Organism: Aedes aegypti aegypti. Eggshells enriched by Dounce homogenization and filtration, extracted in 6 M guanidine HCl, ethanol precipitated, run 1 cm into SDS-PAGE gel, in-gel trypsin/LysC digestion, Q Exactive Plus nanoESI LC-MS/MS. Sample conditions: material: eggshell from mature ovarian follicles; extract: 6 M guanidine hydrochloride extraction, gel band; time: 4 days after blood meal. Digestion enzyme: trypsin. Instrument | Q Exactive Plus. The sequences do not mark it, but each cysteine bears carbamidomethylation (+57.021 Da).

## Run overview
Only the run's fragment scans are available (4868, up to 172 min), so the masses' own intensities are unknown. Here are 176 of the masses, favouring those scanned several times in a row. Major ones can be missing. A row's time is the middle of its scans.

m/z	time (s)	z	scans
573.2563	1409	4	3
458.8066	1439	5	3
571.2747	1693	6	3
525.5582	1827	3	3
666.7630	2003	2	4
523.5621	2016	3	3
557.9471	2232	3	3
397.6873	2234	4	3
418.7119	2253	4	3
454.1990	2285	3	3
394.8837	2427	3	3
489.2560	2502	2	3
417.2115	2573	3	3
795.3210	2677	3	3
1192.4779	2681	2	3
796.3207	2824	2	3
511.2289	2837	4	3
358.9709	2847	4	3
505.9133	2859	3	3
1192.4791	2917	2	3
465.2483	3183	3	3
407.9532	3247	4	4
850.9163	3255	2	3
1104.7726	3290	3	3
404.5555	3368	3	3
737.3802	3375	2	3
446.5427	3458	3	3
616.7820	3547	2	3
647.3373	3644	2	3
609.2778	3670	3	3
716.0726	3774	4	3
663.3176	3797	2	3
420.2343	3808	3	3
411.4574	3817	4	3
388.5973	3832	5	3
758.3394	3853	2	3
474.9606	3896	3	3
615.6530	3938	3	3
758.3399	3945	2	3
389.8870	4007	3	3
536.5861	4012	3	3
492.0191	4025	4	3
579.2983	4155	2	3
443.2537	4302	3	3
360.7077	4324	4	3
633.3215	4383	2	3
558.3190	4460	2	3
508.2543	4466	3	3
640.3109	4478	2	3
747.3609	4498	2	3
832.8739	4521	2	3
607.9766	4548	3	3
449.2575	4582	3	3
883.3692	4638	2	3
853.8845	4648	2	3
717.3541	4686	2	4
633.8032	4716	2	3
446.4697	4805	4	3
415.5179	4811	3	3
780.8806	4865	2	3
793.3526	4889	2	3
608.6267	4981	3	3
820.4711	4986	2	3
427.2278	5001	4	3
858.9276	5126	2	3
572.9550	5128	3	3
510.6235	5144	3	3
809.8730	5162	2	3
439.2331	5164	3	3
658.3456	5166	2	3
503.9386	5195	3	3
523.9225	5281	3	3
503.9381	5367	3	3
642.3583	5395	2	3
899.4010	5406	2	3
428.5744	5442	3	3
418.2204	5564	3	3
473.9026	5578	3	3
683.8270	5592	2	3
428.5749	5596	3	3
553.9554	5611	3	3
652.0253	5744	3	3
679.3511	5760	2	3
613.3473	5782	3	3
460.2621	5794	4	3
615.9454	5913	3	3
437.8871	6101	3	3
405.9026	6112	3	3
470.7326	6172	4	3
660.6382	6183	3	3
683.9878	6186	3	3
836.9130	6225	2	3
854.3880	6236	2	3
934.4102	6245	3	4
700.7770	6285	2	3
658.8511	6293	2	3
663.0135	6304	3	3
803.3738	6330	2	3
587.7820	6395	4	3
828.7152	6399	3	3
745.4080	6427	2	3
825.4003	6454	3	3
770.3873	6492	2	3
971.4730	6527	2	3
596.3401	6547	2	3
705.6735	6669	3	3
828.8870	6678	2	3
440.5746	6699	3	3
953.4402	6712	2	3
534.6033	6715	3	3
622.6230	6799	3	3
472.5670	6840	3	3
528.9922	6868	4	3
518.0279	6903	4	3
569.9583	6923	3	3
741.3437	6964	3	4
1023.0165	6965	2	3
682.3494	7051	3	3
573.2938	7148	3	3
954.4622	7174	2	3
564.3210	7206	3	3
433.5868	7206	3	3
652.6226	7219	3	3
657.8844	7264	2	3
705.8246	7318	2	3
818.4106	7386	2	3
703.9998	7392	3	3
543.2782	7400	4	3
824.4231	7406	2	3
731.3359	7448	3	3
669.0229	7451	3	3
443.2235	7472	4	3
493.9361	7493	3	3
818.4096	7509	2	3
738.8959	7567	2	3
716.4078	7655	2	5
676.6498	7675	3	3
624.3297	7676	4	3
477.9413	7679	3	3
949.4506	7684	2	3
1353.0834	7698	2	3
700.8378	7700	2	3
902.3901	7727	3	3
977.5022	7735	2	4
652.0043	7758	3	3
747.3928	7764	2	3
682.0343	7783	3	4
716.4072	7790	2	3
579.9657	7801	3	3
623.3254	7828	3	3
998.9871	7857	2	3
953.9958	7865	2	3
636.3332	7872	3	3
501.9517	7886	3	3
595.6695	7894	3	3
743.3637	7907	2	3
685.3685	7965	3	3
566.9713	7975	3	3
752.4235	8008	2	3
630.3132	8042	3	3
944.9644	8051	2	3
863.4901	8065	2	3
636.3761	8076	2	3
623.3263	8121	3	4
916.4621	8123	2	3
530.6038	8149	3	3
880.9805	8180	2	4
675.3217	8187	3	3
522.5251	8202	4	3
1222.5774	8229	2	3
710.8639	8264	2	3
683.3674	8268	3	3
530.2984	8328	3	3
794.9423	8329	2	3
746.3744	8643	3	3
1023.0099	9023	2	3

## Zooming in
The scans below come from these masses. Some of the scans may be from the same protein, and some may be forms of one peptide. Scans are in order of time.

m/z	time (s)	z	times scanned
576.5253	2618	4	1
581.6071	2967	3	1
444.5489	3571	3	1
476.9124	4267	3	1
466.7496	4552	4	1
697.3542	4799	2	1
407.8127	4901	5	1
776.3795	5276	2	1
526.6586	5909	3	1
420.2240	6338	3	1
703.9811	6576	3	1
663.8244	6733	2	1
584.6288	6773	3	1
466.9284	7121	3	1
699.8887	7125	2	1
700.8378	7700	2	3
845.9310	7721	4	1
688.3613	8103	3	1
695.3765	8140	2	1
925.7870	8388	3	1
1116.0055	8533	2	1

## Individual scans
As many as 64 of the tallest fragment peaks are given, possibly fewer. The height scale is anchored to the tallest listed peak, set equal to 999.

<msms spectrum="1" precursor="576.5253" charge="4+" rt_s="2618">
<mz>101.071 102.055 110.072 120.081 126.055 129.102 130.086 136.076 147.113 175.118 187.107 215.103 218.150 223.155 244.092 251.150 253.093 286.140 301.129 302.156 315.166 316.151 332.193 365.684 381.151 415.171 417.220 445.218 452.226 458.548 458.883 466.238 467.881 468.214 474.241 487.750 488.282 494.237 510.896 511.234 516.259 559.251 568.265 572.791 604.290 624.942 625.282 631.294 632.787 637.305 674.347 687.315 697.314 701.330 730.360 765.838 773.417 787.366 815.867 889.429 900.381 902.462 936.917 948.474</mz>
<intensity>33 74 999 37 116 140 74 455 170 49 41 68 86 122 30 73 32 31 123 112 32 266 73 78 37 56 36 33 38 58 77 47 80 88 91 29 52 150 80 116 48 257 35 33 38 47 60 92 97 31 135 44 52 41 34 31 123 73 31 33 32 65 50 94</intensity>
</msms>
Ranked matches: {"HIDGAHVYQNEHEVGEGVNAK": 0.99}
Protein: NADP-dependent oxidoreductase domain-containing protein (5564133, A0A903TYS2)
Peaks accounted for: 110.072: immonium H, 136.076: immonium Y, 316.151: b6 2+, 147.113: y1, 494.237: b5, 129.102: y1-H2O, 674.347: y7, 773.417: y8, 223.155: a2, 511.234: b13 3+ iso1, 632.787: b11 2+, 631.294: b6, 468.214: b12 3+ iso1, 218.150: y2, 510.896: b13 3+, 467.881: b12 3+, 365.684: b7 2+, 102.055: immonium E, 130.086: y1-NH3, 251.150: b2, 332.193: y3, 787.366: y14 2+, 902.462: y9, 625.282: b17 3+ iso1, 488.282: y5, 697.314: y13-NH3 2+, 936.917: b17 2+, 624.942: b17 3+, 466.238: a5, 381.151: internal NEH, 568.265: b10 2+, 730.360: b7, 101.071: immonium Q, 315.166: y3-NH3, 286.140: internal IDG, 765.838: b13 2+, 244.092: internal NE

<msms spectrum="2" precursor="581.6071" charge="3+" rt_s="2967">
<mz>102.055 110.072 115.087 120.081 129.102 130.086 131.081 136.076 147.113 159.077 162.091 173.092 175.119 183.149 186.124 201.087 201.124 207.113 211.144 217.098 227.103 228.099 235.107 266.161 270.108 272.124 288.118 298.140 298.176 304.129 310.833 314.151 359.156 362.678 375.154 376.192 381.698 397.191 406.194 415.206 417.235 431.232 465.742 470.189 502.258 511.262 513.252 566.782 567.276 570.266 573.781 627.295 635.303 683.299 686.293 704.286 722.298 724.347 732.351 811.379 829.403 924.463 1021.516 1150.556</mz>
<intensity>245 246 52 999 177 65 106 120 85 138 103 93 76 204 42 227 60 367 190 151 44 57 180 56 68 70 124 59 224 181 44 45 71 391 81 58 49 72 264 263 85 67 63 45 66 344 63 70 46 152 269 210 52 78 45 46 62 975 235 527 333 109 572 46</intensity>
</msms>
Ranked matches: {"FSSAEAEPLSPGGHSNR": 0.99}
Protein: Uncharacterized protein (5570921, A0A1S4EYW9)
Peaks accounted for: 120.081: immonium F, 724.347: y7, 1021.516: y10, 811.379: y8, 362.678: y7 2+, 207.113: a2, 511.262: y10 2+, 406.194: y8 2+, 110.072: immonium H, 102.055: immonium E, 201.087: internal AE, 298.176: internal PLS, 627.295: y6, 183.149: internal PL-CO, 211.144: internal PL, 304.129: b3-H2O, 235.107: b2, 217.098: b2-H2O, 159.077: internal SA, 288.118: internal SAE, 924.463: y9, 131.081: internal SA-CO, 173.092: internal AE-CO, 175.119: y1, 397.191: y8-H2O 2+, 359.156: internal SAEA, 272.124: internal AEA, 566.782: y11-H2O 2+, 270.108: internal SAE-H2O, 502.258: y10-H2O 2+, 513.252: y4, 722.298: b7, 201.124: internal LS, 298.140: internal AEP, 376.192: y3, 704.286: b7-H2O, 1150.556: y11, 314.151: y6 2+, 227.103: internal EP

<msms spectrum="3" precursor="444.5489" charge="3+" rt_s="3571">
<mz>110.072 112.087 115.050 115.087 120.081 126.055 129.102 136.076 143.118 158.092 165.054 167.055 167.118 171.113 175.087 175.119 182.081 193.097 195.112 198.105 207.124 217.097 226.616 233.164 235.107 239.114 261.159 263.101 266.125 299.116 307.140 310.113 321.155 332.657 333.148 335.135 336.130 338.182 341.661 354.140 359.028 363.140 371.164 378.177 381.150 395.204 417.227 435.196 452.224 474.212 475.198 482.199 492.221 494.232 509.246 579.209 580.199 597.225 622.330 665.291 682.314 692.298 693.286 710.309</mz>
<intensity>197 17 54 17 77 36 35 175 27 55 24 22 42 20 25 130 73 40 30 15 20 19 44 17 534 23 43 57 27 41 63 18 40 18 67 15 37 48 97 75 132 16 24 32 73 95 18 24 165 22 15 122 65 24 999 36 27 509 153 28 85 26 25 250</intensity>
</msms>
Ranked matches: {"DTHQDLLGGGYR": 0.99}
Protein: Uncharacterized protein (110674428, A0A6I8U5D3)
Peaks accounted for: 509.246: y5, 597.225: b5, 710.309: b6, 110.072: immonium H, 136.076: immonium Y, 452.224: y4, 622.330: y6, 175.119: y1, 482.199: b4, 395.204: y3, 682.314: a6, 354.140: b3, 381.150: internal HQD, 492.221: y5-NH3, 158.092: y1-NH3, 115.050: internal GG, 338.182: y2, 226.616: y4 2+, 299.116: b5 2+, 321.155: y2-NH3, 336.130: b3-H2O, 579.209: b5-H2O, 378.177: y3-NH3, 580.199: b5-NH3, 143.118: internal LG-CO, 266.125: internal HQ, 692.298: b6-H2O, 693.286: b6-NH3, 435.196: y4-NH3, 494.232: internal HQDL, 239.114: internal TH, 171.113: internal LG, 112.087: immonium R-NH3, 198.105: y3 2+, 335.135: internal GGGY

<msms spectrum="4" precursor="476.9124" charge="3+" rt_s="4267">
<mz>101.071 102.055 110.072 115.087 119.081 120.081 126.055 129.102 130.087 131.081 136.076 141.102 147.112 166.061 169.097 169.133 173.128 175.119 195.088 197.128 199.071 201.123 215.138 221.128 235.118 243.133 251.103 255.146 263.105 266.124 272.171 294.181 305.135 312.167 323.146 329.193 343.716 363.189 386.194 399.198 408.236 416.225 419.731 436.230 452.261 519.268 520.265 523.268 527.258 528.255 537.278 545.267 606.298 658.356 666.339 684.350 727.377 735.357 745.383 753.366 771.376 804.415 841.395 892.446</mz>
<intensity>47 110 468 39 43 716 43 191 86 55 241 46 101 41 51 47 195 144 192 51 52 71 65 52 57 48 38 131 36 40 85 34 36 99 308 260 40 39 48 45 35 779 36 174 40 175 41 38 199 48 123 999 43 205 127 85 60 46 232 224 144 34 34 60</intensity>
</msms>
Ranked matches: {"GHQITFSIESGPR": 0.99}
Protein: Uncharacterized protein (5570921, A0A1S4EYW9)
Peaks accounted for: 545.267: y5, 416.225: y4, 120.081: immonium F, 110.072: immonium H, 323.146: b3, 329.193: y3, 745.383: y7, 753.366: b7-H2O, 658.356: y6, 527.258: y5-H2O, 173.128: internal SI-CO, 195.088: b2, 519.268: b5-H2O, 436.230: b4, 175.119: y1, 771.376: b7, 255.146: y2-NH3, 666.339: b6-H2O, 537.278: b5, 102.055: immonium E, 312.167: y3-NH3, 272.171: y2, 684.350: b6, 201.123: internal SI, 215.138: internal IT, 727.377: y7-H2O, 892.446: y8, 197.128: internal IT-H2O, 243.133: internal IE, 386.194: b7 2+, 101.071: immonium Q, 399.198: y4-NH3, 266.124: internal HQ, 305.135: b3-H2O, 408.236: a4

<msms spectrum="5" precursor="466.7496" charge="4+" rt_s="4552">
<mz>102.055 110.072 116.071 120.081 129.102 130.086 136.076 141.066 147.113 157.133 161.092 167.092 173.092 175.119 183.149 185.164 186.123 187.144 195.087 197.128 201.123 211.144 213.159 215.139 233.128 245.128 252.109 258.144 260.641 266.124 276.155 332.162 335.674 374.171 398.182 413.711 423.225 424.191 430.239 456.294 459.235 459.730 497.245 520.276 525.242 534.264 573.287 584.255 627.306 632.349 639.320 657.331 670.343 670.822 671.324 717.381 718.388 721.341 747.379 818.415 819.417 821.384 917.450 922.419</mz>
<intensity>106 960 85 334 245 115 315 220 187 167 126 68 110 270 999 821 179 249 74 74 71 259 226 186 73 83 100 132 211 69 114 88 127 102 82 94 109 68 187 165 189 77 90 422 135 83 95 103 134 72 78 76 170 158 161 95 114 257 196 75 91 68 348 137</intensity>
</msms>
Ranked matches: {"LVPITSAAGHPYHPFEK": 0.99}
Protein: NADP-dependent oxidoreductase domain-containing protein (5564133, A0A903TYS2)
Peaks accounted for: 183.149: internal PI-CO, 110.072: immonium H, 185.164: a2, 520.276: y4, 917.450: y7, 120.081: immonium F, 136.076: immonium Y, 211.144: internal PI, 721.341: y13 2+, 187.144: internal IT-CO, 129.102: y1-H2O, 213.159: b2, 260.641: y4 2+, 147.113: y1, 215.139: internal IT, 671.324: y12 2+ iso1, 670.822: y12 2+, 627.306: y11 2+, 258.144: y2-H2O, 130.086: y1-NH3, 276.155: y2, 423.225: y3, 102.055: immonium E, 374.171: internal PFE, 413.711: y15 4+, 245.128: internal PF, 398.182: internal HPY, 639.320: y5-H2O, 657.331: y5, 197.128: internal VP, 195.087: internal GH, 266.124: internal AGH, 167.092: internal GH-CO

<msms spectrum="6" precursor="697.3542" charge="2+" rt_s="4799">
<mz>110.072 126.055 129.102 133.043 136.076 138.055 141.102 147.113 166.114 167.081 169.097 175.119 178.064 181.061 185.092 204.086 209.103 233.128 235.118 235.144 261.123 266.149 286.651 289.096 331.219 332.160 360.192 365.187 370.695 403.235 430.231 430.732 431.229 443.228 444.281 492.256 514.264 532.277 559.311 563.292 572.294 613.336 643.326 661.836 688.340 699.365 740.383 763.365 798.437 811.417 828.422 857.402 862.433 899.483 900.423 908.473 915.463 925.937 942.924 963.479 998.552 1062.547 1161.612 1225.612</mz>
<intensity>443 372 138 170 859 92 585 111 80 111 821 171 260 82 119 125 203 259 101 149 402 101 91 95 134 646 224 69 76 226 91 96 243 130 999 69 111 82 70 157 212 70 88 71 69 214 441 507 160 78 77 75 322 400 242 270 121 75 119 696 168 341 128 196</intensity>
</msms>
Ranked matches: {"APYVTVGM(ox)DPSLK": 0.99}
Protein: Uncharacterized protein (110674428, A0A6I8U5D3)
Peaks accounted for: 444.281: y4, 136.076: immonium Y, 169.097: b2, 963.479: y9, 332.160: b3, 141.102: a2, 763.365: y7, 261.123: internal PY, 899.483: y9-CH4SO, 1062.547: y10, 862.433: y8, 233.128: internal PY-CO, 431.229: b4, 403.235: a4, 360.192: internal PYV, 699.365: y7-CH4SO, 1225.612: y11, 998.552: y10-CH4SO, 798.437: y8-CH4SO, 129.102: y1-H2O, 1161.612: y11-CH4SO, 185.092: internal PS, 514.264: b5-H2O, 147.113: y1, 167.081: internal PS-H2O, 532.277: b5, 661.836: y12 2+, 613.336: b6-H2O, 559.311: y5

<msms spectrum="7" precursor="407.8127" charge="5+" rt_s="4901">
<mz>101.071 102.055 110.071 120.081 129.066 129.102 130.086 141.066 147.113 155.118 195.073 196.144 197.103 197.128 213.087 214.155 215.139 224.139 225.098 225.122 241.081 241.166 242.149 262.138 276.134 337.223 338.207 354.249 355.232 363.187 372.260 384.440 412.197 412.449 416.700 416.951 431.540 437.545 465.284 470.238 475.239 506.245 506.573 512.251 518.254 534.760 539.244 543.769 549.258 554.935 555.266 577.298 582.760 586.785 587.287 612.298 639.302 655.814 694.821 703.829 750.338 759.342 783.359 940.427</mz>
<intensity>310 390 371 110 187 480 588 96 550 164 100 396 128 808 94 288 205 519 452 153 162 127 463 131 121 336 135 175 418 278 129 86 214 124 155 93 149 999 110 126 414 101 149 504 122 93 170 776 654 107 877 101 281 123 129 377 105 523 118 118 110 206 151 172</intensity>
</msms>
Ranked matches: {"QLLQELSHFRPHGETDK": 0.99}
Protein: Uncharacterized protein (5570921, A0A1S4EYW9)
Peaks accounted for: 437.545: y11 3+, 543.769: y9 2+, 130.086: y1-NH3, 147.113: y1, 655.814: y11 2+, 224.139: b2-H2O, 129.102: y1-H2O, 242.149: b2, 225.098: internal SH, 355.232: b3, 475.239: y12 3+, 102.055: immonium E, 612.298: y10 2+, 110.071: immonium H, 337.223: b3-H2O, 101.071: a1, 214.155: a2, 363.187: y3, 225.122: b2-NH3, 783.359: y7, 338.207: b3-NH3, 262.138: y2, 197.103: internal SH-CO, 470.238: y8 2+, 518.254: y13 3+, 120.081: immonium F, 465.284: b4-H2O, 534.760: y9-H2O 2+

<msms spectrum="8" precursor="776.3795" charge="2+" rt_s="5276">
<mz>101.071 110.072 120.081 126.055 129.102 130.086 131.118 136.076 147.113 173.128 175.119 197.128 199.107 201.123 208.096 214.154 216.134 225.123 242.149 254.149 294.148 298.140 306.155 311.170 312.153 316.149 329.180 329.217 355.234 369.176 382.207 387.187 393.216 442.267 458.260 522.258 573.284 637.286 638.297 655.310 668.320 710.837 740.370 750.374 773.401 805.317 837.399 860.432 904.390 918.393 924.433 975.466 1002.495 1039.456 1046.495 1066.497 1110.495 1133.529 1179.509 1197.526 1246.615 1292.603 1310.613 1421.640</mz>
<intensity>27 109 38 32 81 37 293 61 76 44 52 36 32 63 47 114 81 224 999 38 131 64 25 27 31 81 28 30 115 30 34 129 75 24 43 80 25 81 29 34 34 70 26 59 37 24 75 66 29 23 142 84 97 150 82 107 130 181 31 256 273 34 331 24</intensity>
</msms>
Ranked matches: {"IQLSADSSLDEVM(ox)K": 0.99}
Protein: Uncharacterized protein (5570921, A0A1S4EYW9)
Peaks accounted for: 242.149: b2, 1310.613: y12, 1246.615: y12-CH4SO, 1197.526: y11, 225.123: b2-NH3, 1133.529: y11-CH4SO, 1039.456: y9, 924.433: y8, 294.148: y2, 1110.495: y10, 387.187: internal LSAD, 355.234: b3, 214.154: a2, 975.466: y9-CH4SO, 1046.495: y10-CH4SO, 637.286: y5, 129.102: y1-H2O, 316.149: internal SLD, 522.258: y4, 147.113: y1, 393.216: y3, 837.399: y7, 710.837: y13-H2O 2+, 860.432: y8-CH4SO, 298.140: internal SLD-H2O, 201.123: internal LS, 750.374: y6, 173.128: internal LS-CO, 458.260: y4-CH4SO, 130.086: y1-NH3, 773.401: y7-CH4SO, 1292.603: y12-H2O, 1179.509: y11-H2O, 329.217: y3-CH4SO, 329.180: internal QLS, 311.170: internal QLS-H2O, 101.071: immonium Q, 573.284: y5-CH4SO, 1421.640: y13-NH3, 442.267: b4

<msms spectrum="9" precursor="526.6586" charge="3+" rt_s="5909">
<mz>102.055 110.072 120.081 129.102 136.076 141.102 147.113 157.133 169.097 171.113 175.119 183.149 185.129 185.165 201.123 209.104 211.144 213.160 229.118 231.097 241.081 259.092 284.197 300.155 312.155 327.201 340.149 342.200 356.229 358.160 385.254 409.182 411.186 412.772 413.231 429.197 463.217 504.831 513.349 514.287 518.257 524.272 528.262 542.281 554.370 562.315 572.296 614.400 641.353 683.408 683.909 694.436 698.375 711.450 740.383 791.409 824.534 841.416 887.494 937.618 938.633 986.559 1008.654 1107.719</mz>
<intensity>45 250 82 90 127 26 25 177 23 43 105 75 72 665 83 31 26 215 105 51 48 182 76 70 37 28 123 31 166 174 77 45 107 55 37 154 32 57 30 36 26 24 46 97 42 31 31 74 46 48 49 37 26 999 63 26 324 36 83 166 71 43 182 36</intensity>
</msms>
Ranked matches: {"IVEEVAIIPTKPLR": 0.99}
Protein: Small ribosomal subunit protein eS17 (AaeL_AAEL004175, Q0IFU2)
Peaks accounted for: 711.450: y6, 185.165: a2, 824.534: y7, 213.160: b2, 259.092: internal EE, 1008.654: y9, 157.133: internal AI-CO, 358.160: internal VEE, 356.229: y6 2+, 937.618: y8, 429.197: internal EEVA, 340.149: internal VEE-H2O, 175.119: y1, 229.118: internal VE, 201.123: internal VE-CO, 385.254: y3, 284.197: internal VAI, 183.149: internal IP-CO, 614.400: y5, 185.129: internal AI, 300.155: internal EVA, 504.831: y9 2+, 412.772: y7 2+, 231.097: internal EE-CO, 683.909: y12 2+ iso1, 241.081: internal EE-H2O, 683.408: y12 2+, 641.353: b6, 102.055: immonium E, 171.113: internal VA, 554.370: y10 2+, 1107.719: y10, 342.200: b3, 513.349: y4, 327.201: internal PTK, 211.144: internal IP

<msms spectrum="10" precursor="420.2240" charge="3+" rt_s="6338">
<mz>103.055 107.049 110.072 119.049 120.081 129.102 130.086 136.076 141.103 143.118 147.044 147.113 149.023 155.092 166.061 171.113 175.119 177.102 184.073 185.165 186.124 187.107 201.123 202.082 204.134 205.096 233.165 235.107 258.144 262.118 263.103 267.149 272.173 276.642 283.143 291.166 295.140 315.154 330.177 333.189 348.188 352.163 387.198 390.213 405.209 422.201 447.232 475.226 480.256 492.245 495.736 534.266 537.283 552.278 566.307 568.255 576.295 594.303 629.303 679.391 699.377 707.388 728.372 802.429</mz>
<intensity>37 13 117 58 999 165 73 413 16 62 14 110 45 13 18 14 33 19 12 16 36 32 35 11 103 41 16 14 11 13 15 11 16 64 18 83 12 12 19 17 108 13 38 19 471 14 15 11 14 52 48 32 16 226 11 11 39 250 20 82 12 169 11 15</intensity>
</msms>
Ranked matches: {"KGFFGGLFGGSGK": 0.99}
Protein: AAEL009629-PA (AaeL_AAEL009629, Q16VA7)
Peaks accounted for: 120.081: immonium F, 405.209: y5, 594.303: b6, 552.278: y6, 707.388: b7, 129.102: y1-H2O, 147.113: y1, 348.188: y4, 204.134: y2, 291.166: y3, 679.391: a7, 130.086: y1-NH3, 276.642: y6 2+, 143.118: internal GL-CO, 205.096: internal GF, 576.295: b6-H2O, 387.198: y5-H2O, 186.124: b2, 187.107: y2-NH3, 534.266: y6-H2O, 177.102: internal GF-CO, 330.177: y4-H2O, 333.189: b3, 537.283: b5, 447.232: b9-H2O 2+, 480.256: b4, 171.113: internal GL, 352.163: internal GFF, 262.118: internal FGG, 184.073: internal GGS-H2O, 566.307: a6, 202.082: internal GGS

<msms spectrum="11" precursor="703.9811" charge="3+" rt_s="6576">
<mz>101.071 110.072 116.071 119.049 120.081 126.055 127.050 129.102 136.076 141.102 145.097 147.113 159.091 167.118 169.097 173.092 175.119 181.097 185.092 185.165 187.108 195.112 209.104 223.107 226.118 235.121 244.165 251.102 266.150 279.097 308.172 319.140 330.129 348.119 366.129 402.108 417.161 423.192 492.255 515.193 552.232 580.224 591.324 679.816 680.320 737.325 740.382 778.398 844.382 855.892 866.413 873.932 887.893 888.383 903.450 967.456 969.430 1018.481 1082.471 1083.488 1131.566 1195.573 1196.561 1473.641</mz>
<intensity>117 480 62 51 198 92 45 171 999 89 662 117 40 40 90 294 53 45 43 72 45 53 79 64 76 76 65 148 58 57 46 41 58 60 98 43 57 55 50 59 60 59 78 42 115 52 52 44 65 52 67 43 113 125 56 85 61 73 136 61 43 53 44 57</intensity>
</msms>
Ranked matches: {"TAYSDVDYLDTWKEM(ox)EK": 0.99}
Protein: NADP-dependent oxidoreductase domain-containing protein (5564133, A0A903TYS2)
Peaks accounted for: 136.076: immonium Y, 145.097: a2, 173.092: b2, 129.102: y1-H2O, 251.102: internal YS, 1082.471: y8, 147.113: y1, 680.320: y5, 887.893: y14 2+, 366.129: internal YSD, 967.456: y7, 1018.481: y8-CH4SO, 866.413: y6, 844.382: b14 2+, 223.107: internal YS-CO, 969.430: y15 2+, 552.232: y4, 348.119: internal YSD-H2O, 330.129: internal DVD, 1473.641: y11, 417.161: internal SDVD, 279.097: internal DY, 903.450: y7-CH4SO, 423.192: b4, 1195.573: y9, 737.325: y11 2+, 855.892: y14-CH4SO 2+, 1131.566: y9-CH4SO, 679.816: y10 2+, 159.091: immonium W

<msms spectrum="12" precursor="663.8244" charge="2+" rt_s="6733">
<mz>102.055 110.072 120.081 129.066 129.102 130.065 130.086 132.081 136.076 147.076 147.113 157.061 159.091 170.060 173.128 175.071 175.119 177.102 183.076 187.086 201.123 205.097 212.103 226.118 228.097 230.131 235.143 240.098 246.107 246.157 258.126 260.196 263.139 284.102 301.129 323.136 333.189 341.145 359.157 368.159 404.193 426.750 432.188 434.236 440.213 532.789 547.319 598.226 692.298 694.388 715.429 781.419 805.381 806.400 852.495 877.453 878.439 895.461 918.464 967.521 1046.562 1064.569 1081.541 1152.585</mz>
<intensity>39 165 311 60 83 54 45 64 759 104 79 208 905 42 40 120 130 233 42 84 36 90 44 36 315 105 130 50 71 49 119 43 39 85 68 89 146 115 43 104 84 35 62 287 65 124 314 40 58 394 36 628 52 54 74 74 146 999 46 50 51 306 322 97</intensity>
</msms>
Ranked matches: {"SSAWNSFLTSAR": 0.99}
Protein: Uncharacterized protein (5570921, A0A1S4EYW9)
Peaks accounted for: 895.461: y8, 159.091: immonium W, 781.419: y7, 694.388: y6, 1081.541: y9, 228.097: b3-H2O, 547.319: y5, 120.081: immonium F, 434.236: y4, 157.061: b2-H2O, 333.189: y3, 878.439: y8-NH3, 175.119: y1, 175.071: b2, 258.126: internal AW, 230.131: internal AW-CO, 147.076: a2, 1152.585: y10, 404.193: a4, 877.453: y8-H2O, 246.107: b3, 301.129: internal WN, 432.188: b4, 246.157: y2

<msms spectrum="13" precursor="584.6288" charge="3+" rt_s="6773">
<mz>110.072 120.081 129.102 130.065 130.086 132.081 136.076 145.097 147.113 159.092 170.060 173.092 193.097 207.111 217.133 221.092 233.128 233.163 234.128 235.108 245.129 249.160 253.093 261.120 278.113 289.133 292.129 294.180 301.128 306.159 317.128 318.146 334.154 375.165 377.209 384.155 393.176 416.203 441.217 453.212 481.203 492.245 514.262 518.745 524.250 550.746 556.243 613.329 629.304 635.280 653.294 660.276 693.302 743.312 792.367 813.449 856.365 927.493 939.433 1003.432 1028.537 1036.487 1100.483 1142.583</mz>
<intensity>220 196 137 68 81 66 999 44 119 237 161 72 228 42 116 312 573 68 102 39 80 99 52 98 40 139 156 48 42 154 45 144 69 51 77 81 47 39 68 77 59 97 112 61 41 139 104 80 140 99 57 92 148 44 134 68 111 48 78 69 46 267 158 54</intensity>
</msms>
Ranked matches: {"WFLYNTNSLVHTEK": 0.99}
Protein: AAEL007440-PA (AaeL_AAEL007440, Q172C1)
Peaks accounted for: 136.076: immonium Y, 159.092: immonium W, 110.072: immonium H, 120.081: immonium F, 306.159: a2, 129.102: y1-H2O, 147.113: y1, 514.262: y4, 492.245: internal LYNT, 130.086: y1-NH3, 613.329: y5, 939.433: b7, 377.209: y3, 334.154: b2, 813.449: y7, 1142.583: y10, 927.493: y8, 1028.537: y9

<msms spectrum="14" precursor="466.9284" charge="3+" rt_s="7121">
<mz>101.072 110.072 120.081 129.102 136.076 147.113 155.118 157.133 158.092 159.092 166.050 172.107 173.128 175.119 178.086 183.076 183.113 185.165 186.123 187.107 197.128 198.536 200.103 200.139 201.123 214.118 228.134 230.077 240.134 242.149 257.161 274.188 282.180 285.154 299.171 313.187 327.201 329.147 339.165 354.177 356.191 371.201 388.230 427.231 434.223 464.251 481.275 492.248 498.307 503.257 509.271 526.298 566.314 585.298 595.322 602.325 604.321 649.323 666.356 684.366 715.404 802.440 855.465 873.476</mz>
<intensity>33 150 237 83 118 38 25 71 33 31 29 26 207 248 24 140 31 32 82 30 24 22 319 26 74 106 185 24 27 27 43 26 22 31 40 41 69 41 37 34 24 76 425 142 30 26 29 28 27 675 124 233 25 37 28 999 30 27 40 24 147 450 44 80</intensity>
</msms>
Ranked matches: {"AQLNVASIVDNVR": 0.99}
Protein: Uncharacterized protein (5570921, A0A1S4EYW9)
Peaks accounted for: 602.325: y5, 503.257: y4, 802.440: y7, 388.230: y3, 200.103: b2, 175.119: y1, 526.298: b5, 173.128: internal SI-CO, 228.134: internal LN, 715.404: y6, 427.231: b4, 183.076: b2-NH3, 509.271: b5-NH3, 214.118: internal NV, 186.123: internal NV-CO, 873.476: y8, 371.201: y3-NH3, 201.123: internal SI, 327.201: internal LNV, 855.465: y8-H2O, 257.161: y2-NH3, 313.187: b3, 329.147: internal VDN, 666.356: b7-H2O, 585.298: y5-NH3, 158.092: y1-NH3, 101.072: immonium Q, 285.154: internal NVA, 183.113: internal SI-H2O, 242.149: internal QL, 274.188: y2, 200.139: internal LN-CO, 172.107: a2, 684.366: b7, 356.191: internal QLN, 230.077: internal DN

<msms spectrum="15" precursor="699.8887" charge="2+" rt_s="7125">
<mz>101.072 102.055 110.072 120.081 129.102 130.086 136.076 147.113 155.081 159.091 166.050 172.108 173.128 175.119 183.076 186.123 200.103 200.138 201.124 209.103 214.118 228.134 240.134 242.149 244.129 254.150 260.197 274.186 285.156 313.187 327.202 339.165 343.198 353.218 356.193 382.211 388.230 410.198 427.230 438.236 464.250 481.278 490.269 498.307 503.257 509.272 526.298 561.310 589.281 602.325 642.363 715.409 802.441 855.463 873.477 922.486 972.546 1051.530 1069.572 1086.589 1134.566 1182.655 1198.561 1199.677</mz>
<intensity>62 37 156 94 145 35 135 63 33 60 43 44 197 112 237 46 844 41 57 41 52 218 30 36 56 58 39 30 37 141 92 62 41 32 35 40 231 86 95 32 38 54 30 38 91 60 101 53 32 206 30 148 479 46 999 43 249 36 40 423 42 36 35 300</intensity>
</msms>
The same neutral mass as scan 14, in a different charge state and at about the same time. The peaks in common include that scan's y1, y2, y3, y4, y5, y6, y7 and y8.
Ranked matches: {"AQLNVASIVDNVR": 0.99}
Protein: Uncharacterized protein (5570921, A0A1S4EYW9)
Peaks accounted for: 873.477: y8, 200.103: b2, 802.441: y7, 1086.589: y10, 1199.677: y11, 972.546: y9, 183.076: b2-NH3, 388.230: y3, 228.134: internal LN, 602.325: y5, 173.128: internal SI-CO, 715.409: y6, 313.187: b3, 175.119: y1, 526.298: b5, 427.230: b4, 327.202: internal LNV, 503.257: y4, 101.072: immonium Q, 509.272: b5-NH3, 201.124: internal SI, 214.118: internal NV, 855.463: y8-H2O, 186.123: internal NV-CO, 172.108: a2, 200.138: internal LN-CO, 1069.572: y10-NH3, 285.156: internal NVA, 1182.655: y11-NH3, 242.149: internal QL, 356.193: internal QLN, 274.186: y2

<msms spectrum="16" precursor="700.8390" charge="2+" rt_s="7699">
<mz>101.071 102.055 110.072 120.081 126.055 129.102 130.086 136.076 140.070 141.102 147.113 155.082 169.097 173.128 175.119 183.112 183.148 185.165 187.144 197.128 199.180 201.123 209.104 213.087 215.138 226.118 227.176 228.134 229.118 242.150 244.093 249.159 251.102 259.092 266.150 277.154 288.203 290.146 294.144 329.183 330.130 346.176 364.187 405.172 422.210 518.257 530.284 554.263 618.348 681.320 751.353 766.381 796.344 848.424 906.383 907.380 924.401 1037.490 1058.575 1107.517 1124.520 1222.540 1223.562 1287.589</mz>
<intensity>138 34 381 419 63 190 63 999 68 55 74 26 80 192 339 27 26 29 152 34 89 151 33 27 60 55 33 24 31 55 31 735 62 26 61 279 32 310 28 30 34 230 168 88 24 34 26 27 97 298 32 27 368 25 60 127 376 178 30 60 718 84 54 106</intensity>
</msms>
Ranked matches: {"LYSLQDYLDDR": 0.99}
Protein: Uncharacterized protein (110674428, A0A6I8U5D3)
Peaks accounted for: 136.076: immonium Y, 249.159: a2, 1124.520: y9, 924.401: y7, 796.344: y6, 175.119: y1, 290.146: y2, 681.320: y5, 277.154: b2, 346.176: b3-H2O, 173.128: internal SL-CO, 1037.490: y8, 364.187: b3, 201.123: internal SL, 101.071: immonium Q, 907.380: y7-NH3, 1287.589: y10, 405.172: y3, 251.102: internal YS, 242.150: internal LQ, 518.257: y4, 244.093: internal QD, 229.118: internal LD, 329.183: internal SLQ, 183.112: internal SL-H2O

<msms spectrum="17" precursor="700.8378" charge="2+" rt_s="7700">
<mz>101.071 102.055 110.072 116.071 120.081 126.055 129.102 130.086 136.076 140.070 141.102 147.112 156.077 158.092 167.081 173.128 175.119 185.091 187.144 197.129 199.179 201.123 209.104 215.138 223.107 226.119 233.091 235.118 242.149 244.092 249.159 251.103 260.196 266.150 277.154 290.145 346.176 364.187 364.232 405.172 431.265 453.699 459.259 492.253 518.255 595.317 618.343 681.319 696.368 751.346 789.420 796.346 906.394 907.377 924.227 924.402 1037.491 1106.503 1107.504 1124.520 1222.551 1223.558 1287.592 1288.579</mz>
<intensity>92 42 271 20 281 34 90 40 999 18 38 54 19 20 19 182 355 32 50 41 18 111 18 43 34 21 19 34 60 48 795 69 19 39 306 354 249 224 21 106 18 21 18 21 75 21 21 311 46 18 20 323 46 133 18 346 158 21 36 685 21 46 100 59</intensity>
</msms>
Same precursor as scan 16 and at about the same time. Shared peaks include that scan's y3, y4, y5, y6, y7, y8, y9 and y10.
Ranked matches: {"LYSLQDYLDDR": 0.99}
Protein: Uncharacterized protein (110674428, A0A6I8U5D3)
Peaks accounted for: 136.076: immonium Y, 249.159: a2, 1124.520: y9, 175.119: y1, 290.145: y2, 924.402: y7, 796.346: y6, 681.319: y5, 277.154: b2, 346.176: b3-H2O, 364.187: b3, 173.128: internal SL-CO, 1037.491: y8, 907.377: y7-NH3, 201.123: internal SL, 405.172: y3, 1287.592: y10, 101.071: immonium Q, 518.255: y4, 251.103: internal YS, 242.149: internal LQ, 244.092: internal QD, 906.394: y7-H2O, 1107.504: y9-NH3, 223.107: internal YS-CO, 453.699: y7-H2O 2+, 1106.503: y9-H2O, 158.092: y1-NH3, 233.091: internal YS-H2O, 459.259: b4-H2O

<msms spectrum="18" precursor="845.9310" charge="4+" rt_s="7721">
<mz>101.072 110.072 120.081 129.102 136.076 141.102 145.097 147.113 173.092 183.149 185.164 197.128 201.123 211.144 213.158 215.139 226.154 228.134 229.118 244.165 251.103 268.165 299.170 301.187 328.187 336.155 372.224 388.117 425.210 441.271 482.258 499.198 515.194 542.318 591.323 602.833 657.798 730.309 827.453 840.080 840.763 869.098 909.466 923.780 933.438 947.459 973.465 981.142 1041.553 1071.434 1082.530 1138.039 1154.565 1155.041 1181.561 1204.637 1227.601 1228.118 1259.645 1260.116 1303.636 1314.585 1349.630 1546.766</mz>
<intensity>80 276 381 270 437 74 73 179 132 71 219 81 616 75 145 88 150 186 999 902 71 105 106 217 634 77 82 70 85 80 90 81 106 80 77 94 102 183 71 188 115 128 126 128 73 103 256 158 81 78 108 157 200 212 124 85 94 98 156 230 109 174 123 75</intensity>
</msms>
Ranked matches: {"DIVITAYSPLGSPNRPWAKPEDPQLM(ox)EDPK": 0.90}
Protein: NADP-dependent oxidoreductase domain-containing protein (5564133, A0A903TYS2)
Peaks accounted for: 229.118: b2, 244.165: y2, 328.187: b3, 201.123: a2, 136.076: immonium Y, 129.102: y1-H2O, 973.465: y8, 185.164: internal IV-CO, 1154.565: y20 2+, 840.080: y22 3+, 730.309: internal PQLM(ox)ED, 147.113: y1, 1314.585: y11, 226.154: y2-H2O, 213.158: internal IV, 173.092: internal TA, 869.098: y23 3+, 909.466: y8-CH4SO, 1082.530: y18 2+, 268.165: internal PLG, 657.798: y11 2+, 215.139: internal IT, 197.128: internal IT-H2O, 441.271: b4, 542.318: b5, 101.072: immonium Q, 336.155: internal TAY, 211.144: internal PL, 145.097: internal TA-CO, 251.103: internal YS, 183.149: internal PL-CO

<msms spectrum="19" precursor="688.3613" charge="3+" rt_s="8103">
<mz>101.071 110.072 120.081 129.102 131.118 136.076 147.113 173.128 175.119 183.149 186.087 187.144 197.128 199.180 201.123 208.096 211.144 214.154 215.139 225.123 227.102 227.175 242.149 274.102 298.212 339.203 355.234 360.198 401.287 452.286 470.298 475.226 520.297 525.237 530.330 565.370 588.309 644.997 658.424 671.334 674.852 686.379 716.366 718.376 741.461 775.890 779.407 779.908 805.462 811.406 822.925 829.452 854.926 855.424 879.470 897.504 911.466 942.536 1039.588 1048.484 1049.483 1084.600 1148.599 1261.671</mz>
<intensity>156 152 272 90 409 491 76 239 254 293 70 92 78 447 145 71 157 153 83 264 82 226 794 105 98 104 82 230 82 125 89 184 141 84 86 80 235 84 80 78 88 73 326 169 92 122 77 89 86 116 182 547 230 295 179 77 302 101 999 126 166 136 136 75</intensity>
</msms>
Compared with scan 8, the neutral mass is about 511.32 Da heavier. Shared peaks include scan 8's b2 and b3. Moved by the same mass: scan 8's y1 to 658.424 (y5 here), y2 to 805.462 (y6 here), y5 to 1148.599 (y9 here), y6 to 1261.671 (y10 here).
Ranked matches: {"IQLSADSSLDEVM(ox)KEILR": 0.99}
Protein: Uncharacterized protein (5570921, A0A1S4EYW9)
Peaks accounted for: 242.149: b2, 911.466: y16 2+, 855.424: y15 2+ iso1, 225.123: b2-NH3, 175.119: y1, 854.926: y15 2+, 822.925: y15-CH4SO 2+, 879.470: y16-CH4SO 2+, 718.376: y12 2+, 101.071: immonium Q, 214.154: a2, 1148.599: y9, 1084.600: y9-CH4SO, 775.890: y13 2+, 811.406: y14 2+, 274.102: internal SAD, 741.461: y6-CH4SO, 779.908: y14-CH4SO 2+ iso1, 805.462: y6, 530.330: y4, 401.287: y3, 355.234: b3, 658.424: y5, 779.407: y14-CH4SO 2+, 1261.671: y10, 686.379: y12-CH4SO 2+

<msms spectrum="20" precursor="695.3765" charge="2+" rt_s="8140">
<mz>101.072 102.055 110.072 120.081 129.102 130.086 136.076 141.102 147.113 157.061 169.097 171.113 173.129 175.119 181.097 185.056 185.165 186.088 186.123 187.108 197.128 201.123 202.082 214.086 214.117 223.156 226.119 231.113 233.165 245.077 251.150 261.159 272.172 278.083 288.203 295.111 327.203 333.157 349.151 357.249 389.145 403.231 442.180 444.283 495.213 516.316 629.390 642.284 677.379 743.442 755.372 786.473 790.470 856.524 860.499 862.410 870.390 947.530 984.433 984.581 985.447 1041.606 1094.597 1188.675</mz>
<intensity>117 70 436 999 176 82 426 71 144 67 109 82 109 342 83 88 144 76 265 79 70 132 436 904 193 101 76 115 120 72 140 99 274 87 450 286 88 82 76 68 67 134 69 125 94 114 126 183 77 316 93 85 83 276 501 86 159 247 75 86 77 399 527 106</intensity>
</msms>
Ranked matches: {"SNFGQLNLIDLR": 0.99}
Protein: Phenoloxidase-activating factor 2 (AaeL_AAEL002624, Q17HM8)
Peaks accounted for: 120.081: immonium F, 288.203: y2, 202.082: b2, 1041.606: y9, 175.119: y1, 743.442: y6, 856.524: y7, 403.231: y3, 101.072: immonium Q, 516.316: y4, 1188.675: y10, 185.056: b2-NH3, 984.581: y8, 333.157: internal FGQ, 349.151: b3, 389.145: b4-NH3

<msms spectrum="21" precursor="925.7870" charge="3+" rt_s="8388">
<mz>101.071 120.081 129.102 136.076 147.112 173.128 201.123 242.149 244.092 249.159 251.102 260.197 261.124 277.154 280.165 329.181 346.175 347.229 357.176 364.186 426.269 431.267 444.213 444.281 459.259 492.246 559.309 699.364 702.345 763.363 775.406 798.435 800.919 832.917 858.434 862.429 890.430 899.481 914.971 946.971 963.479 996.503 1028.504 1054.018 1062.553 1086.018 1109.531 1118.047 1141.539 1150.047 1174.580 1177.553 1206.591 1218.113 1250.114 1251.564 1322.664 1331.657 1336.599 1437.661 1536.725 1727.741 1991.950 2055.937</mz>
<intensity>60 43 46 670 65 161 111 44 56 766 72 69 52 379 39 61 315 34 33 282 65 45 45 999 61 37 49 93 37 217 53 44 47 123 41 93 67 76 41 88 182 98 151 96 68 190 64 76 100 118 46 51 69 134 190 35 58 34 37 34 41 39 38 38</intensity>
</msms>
Compared with scan 6, the neutral mass is about 1381.65 Da heavier. The peaks in common include scan 6's y1, y4, y5, y7, y8, y9 and y10.
Ranked matches: {"LYSLQDYLDDRAPYVTVGM(ox)DPSLK": 0.99}
Protein: Uncharacterized protein (110674428, A0A6I8U5D3)
Peaks accounted for: 444.281: y4, 249.159: a2, 136.076: immonium Y, 277.154: b2, 346.175: b3-H2O, 364.186: b3, 763.363: y7, 1086.018: y19 2+, 1250.114: y22 2+, 963.479: y9, 173.128: internal SL-CO, 1028.504: y18 2+, 1218.113: y22-CH4SO 2+, 832.917: y15 2+, 1150.047: y20 2+, 201.123: internal SL, 1141.539: y20-NH3 2+, 996.503: b8, 1054.018: y19-CH4SO 2+, 862.429: y8, 699.364: y7-CH4SO, 946.971: y17 2+, 1118.047: y20-CH4SO 2+, 899.481: y9-CH4SO, 251.102: internal YS, 1206.591: y21 2+, 260.197: y2, 1062.553: y10, 890.430: y16 2+, 147.112: y1, 426.269: y4-H2O, 459.259: b4-H2O, 329.181: internal SLQ, 101.071: immonium Q, 1322.664: y12, 244.092: internal QD, 775.406: y14 2+, 261.124: internal PY, 559.309: y5, 800.919: y15-CH4SO 2+, 129.102: y1-H2O, 242.149: internal LQ, 798.435: y8-CH4SO, 858.434: y16-CH4SO 2+, 914.971: y17-CH4SO 2+, 702.345: b6-H2O, 492.246: internal YSLQ, 347.229: y3, 357.176: internal LQD

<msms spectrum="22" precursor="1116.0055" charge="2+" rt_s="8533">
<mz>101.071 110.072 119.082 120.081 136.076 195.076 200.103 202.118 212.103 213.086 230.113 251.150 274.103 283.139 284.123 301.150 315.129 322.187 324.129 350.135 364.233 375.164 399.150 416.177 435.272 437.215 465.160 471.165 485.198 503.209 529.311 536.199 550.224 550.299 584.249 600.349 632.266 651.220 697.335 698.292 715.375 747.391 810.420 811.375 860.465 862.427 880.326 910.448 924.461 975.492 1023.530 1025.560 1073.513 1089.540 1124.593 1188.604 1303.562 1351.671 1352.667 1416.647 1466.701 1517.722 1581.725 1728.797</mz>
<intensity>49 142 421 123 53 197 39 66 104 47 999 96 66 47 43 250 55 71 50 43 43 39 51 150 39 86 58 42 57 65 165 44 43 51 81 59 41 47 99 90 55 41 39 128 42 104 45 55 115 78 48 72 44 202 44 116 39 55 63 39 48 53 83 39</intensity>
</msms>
Ranked matches: {"TQADSFDDYVNLM(ox)DAHLIF": 0.99}
Protein: Uncharacterized protein (110674428, A0A6I8U5D3)
Peaks accounted for: 230.113: b2, 301.150: b3, 1089.540: y9, 529.311: y4, 416.177: b4, 110.072: immonium H, 120.081: immonium F, 1188.604: y10, 212.103: b2-H2O, 251.150: internal HL, 437.215: internal DAHL, 1581.725: y13, 975.492: y8, 322.187: internal AHL, 202.118: a2, 274.103: internal ADS, 503.209: b5, 1352.667: y11 iso1, 600.349: y5, 465.160: internal DSFD, 485.198: b5-H2O, 715.375: y6, 315.129: internal QAD, 1351.671: y11, 1517.722: y13-CH4SO, 136.076: immonium Y, 399.150: b4-NH3, 324.129: internal DAH, 101.071: immonium Q, 1466.701: y12, 283.139: b3-H2O, 213.086: b2-NH3, 880.326: b8, 350.135: internal DSF, 364.233: internal HLI, 284.123: b3-NH3, 471.165: internal M(ox)DAH, 632.266: b6-H2O, 1728.797: y14, 200.103: internal QA, 435.272: internal AHLI

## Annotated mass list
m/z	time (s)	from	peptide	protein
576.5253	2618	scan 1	HIDGAHVYQNEHEVGEGVNAK	NADP-dependent oxidoreductase domain-containing protein (A0A903TYS2)
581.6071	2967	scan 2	FSSAEAEPLSPGGHSNR	Uncharacterized protein (A0A1S4EYW9)
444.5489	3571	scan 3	DTHQDLLGGGYR	Uncharacterized protein (A0A6I8U5D3)
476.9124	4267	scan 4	GHQITFSIESGPR	Uncharacterized protein (A0A1S4EYW9)
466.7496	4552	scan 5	LVPITSAAGHPYHPFEK	NADP-dependent oxidoreductase domain-containing protein (A0A903TYS2)
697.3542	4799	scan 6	APYVTVGM(ox)DPSLK	Uncharacterized protein (A0A6I8U5D3)
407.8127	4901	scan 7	QLLQELSHFRPHGETDK	Uncharacterized protein (A0A1S4EYW9)
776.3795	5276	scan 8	IQLSADSSLDEVM(ox)K	Uncharacterized protein (A0A1S4EYW9)
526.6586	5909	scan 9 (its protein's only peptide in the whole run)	IVEEVAIIPTKPLR	Small ribosomal subunit protein eS17 (Q0IFU2) (rests on one peptide)
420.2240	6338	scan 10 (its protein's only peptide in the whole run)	KGFFGGLFGGSGK	AAEL009629-PA (Q16VA7) (rests on one peptide)
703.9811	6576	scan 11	TAYSDVDYLDTWKEM(ox)EK	NADP-dependent oxidoreductase domain-containing protein (A0A903TYS2)
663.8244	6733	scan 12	SSAWNSFLTSAR	Uncharacterized protein (A0A1S4EYW9)
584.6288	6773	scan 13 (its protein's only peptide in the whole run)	WFLYNTNSLVHTEK	AAEL007440-PA (Q172C1) (rests on one peptide)
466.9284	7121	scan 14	AQLNVASIVDNVR	Uncharacterized protein (A0A1S4EYW9)
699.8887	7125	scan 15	AQLNVASIVDNVR	Uncharacterized protein (A0A1S4EYW9)
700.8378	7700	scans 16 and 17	LYSLQDYLDDR	Uncharacterized protein (A0A6I8U5D3)
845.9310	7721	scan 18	DIVITAYSPLGSPNRPWAKPEDPQLM(ox)EDPK	NADP-dependent oxidoreductase domain-containing protein (A0A903TYS2)
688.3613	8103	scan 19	IQLSADSSLDEVM(ox)KEILR	Uncharacterized protein (A0A1S4EYW9)
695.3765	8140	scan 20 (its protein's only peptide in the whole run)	SNFGQLNLIDLR	Phenoloxidase-activating factor 2 (Q17HM8) (rests on one peptide)
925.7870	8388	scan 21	LYSLQDYLDDRAPYVTVGM(ox)DPSLK	Uncharacterized protein (A0A6I8U5D3)
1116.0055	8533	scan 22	TQADSFDDYVNLM(ox)DAHLIF	Uncharacterized protein (A0A6I8U5D3)

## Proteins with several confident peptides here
- Scans 1, 5, 11 and 18: 4 peptides of NADP-dependent oxidoreductase domain-containing protein (5564133, A0A903TYS2). These scans cover residues 45-65, 134-150, 205-234 and 299-315 of its 318 residues.
- Scans 2, 4, 7, 8, 12, 14, 15 and 19: 7 peptides of Uncharacterized protein (5570921, A0A1S4EYW9). These scans cover residues 166-183, 200-212, 258-282, 541-557 and 639-655 of its 722 residues.
- Scans 3, 6, 16, 17, 21 and 22: 5 peptides of Uncharacterized protein (110674428, A0A6I8U5D3). These scans cover residues 70-93, 119-130 and 138-156 of its 156 residues.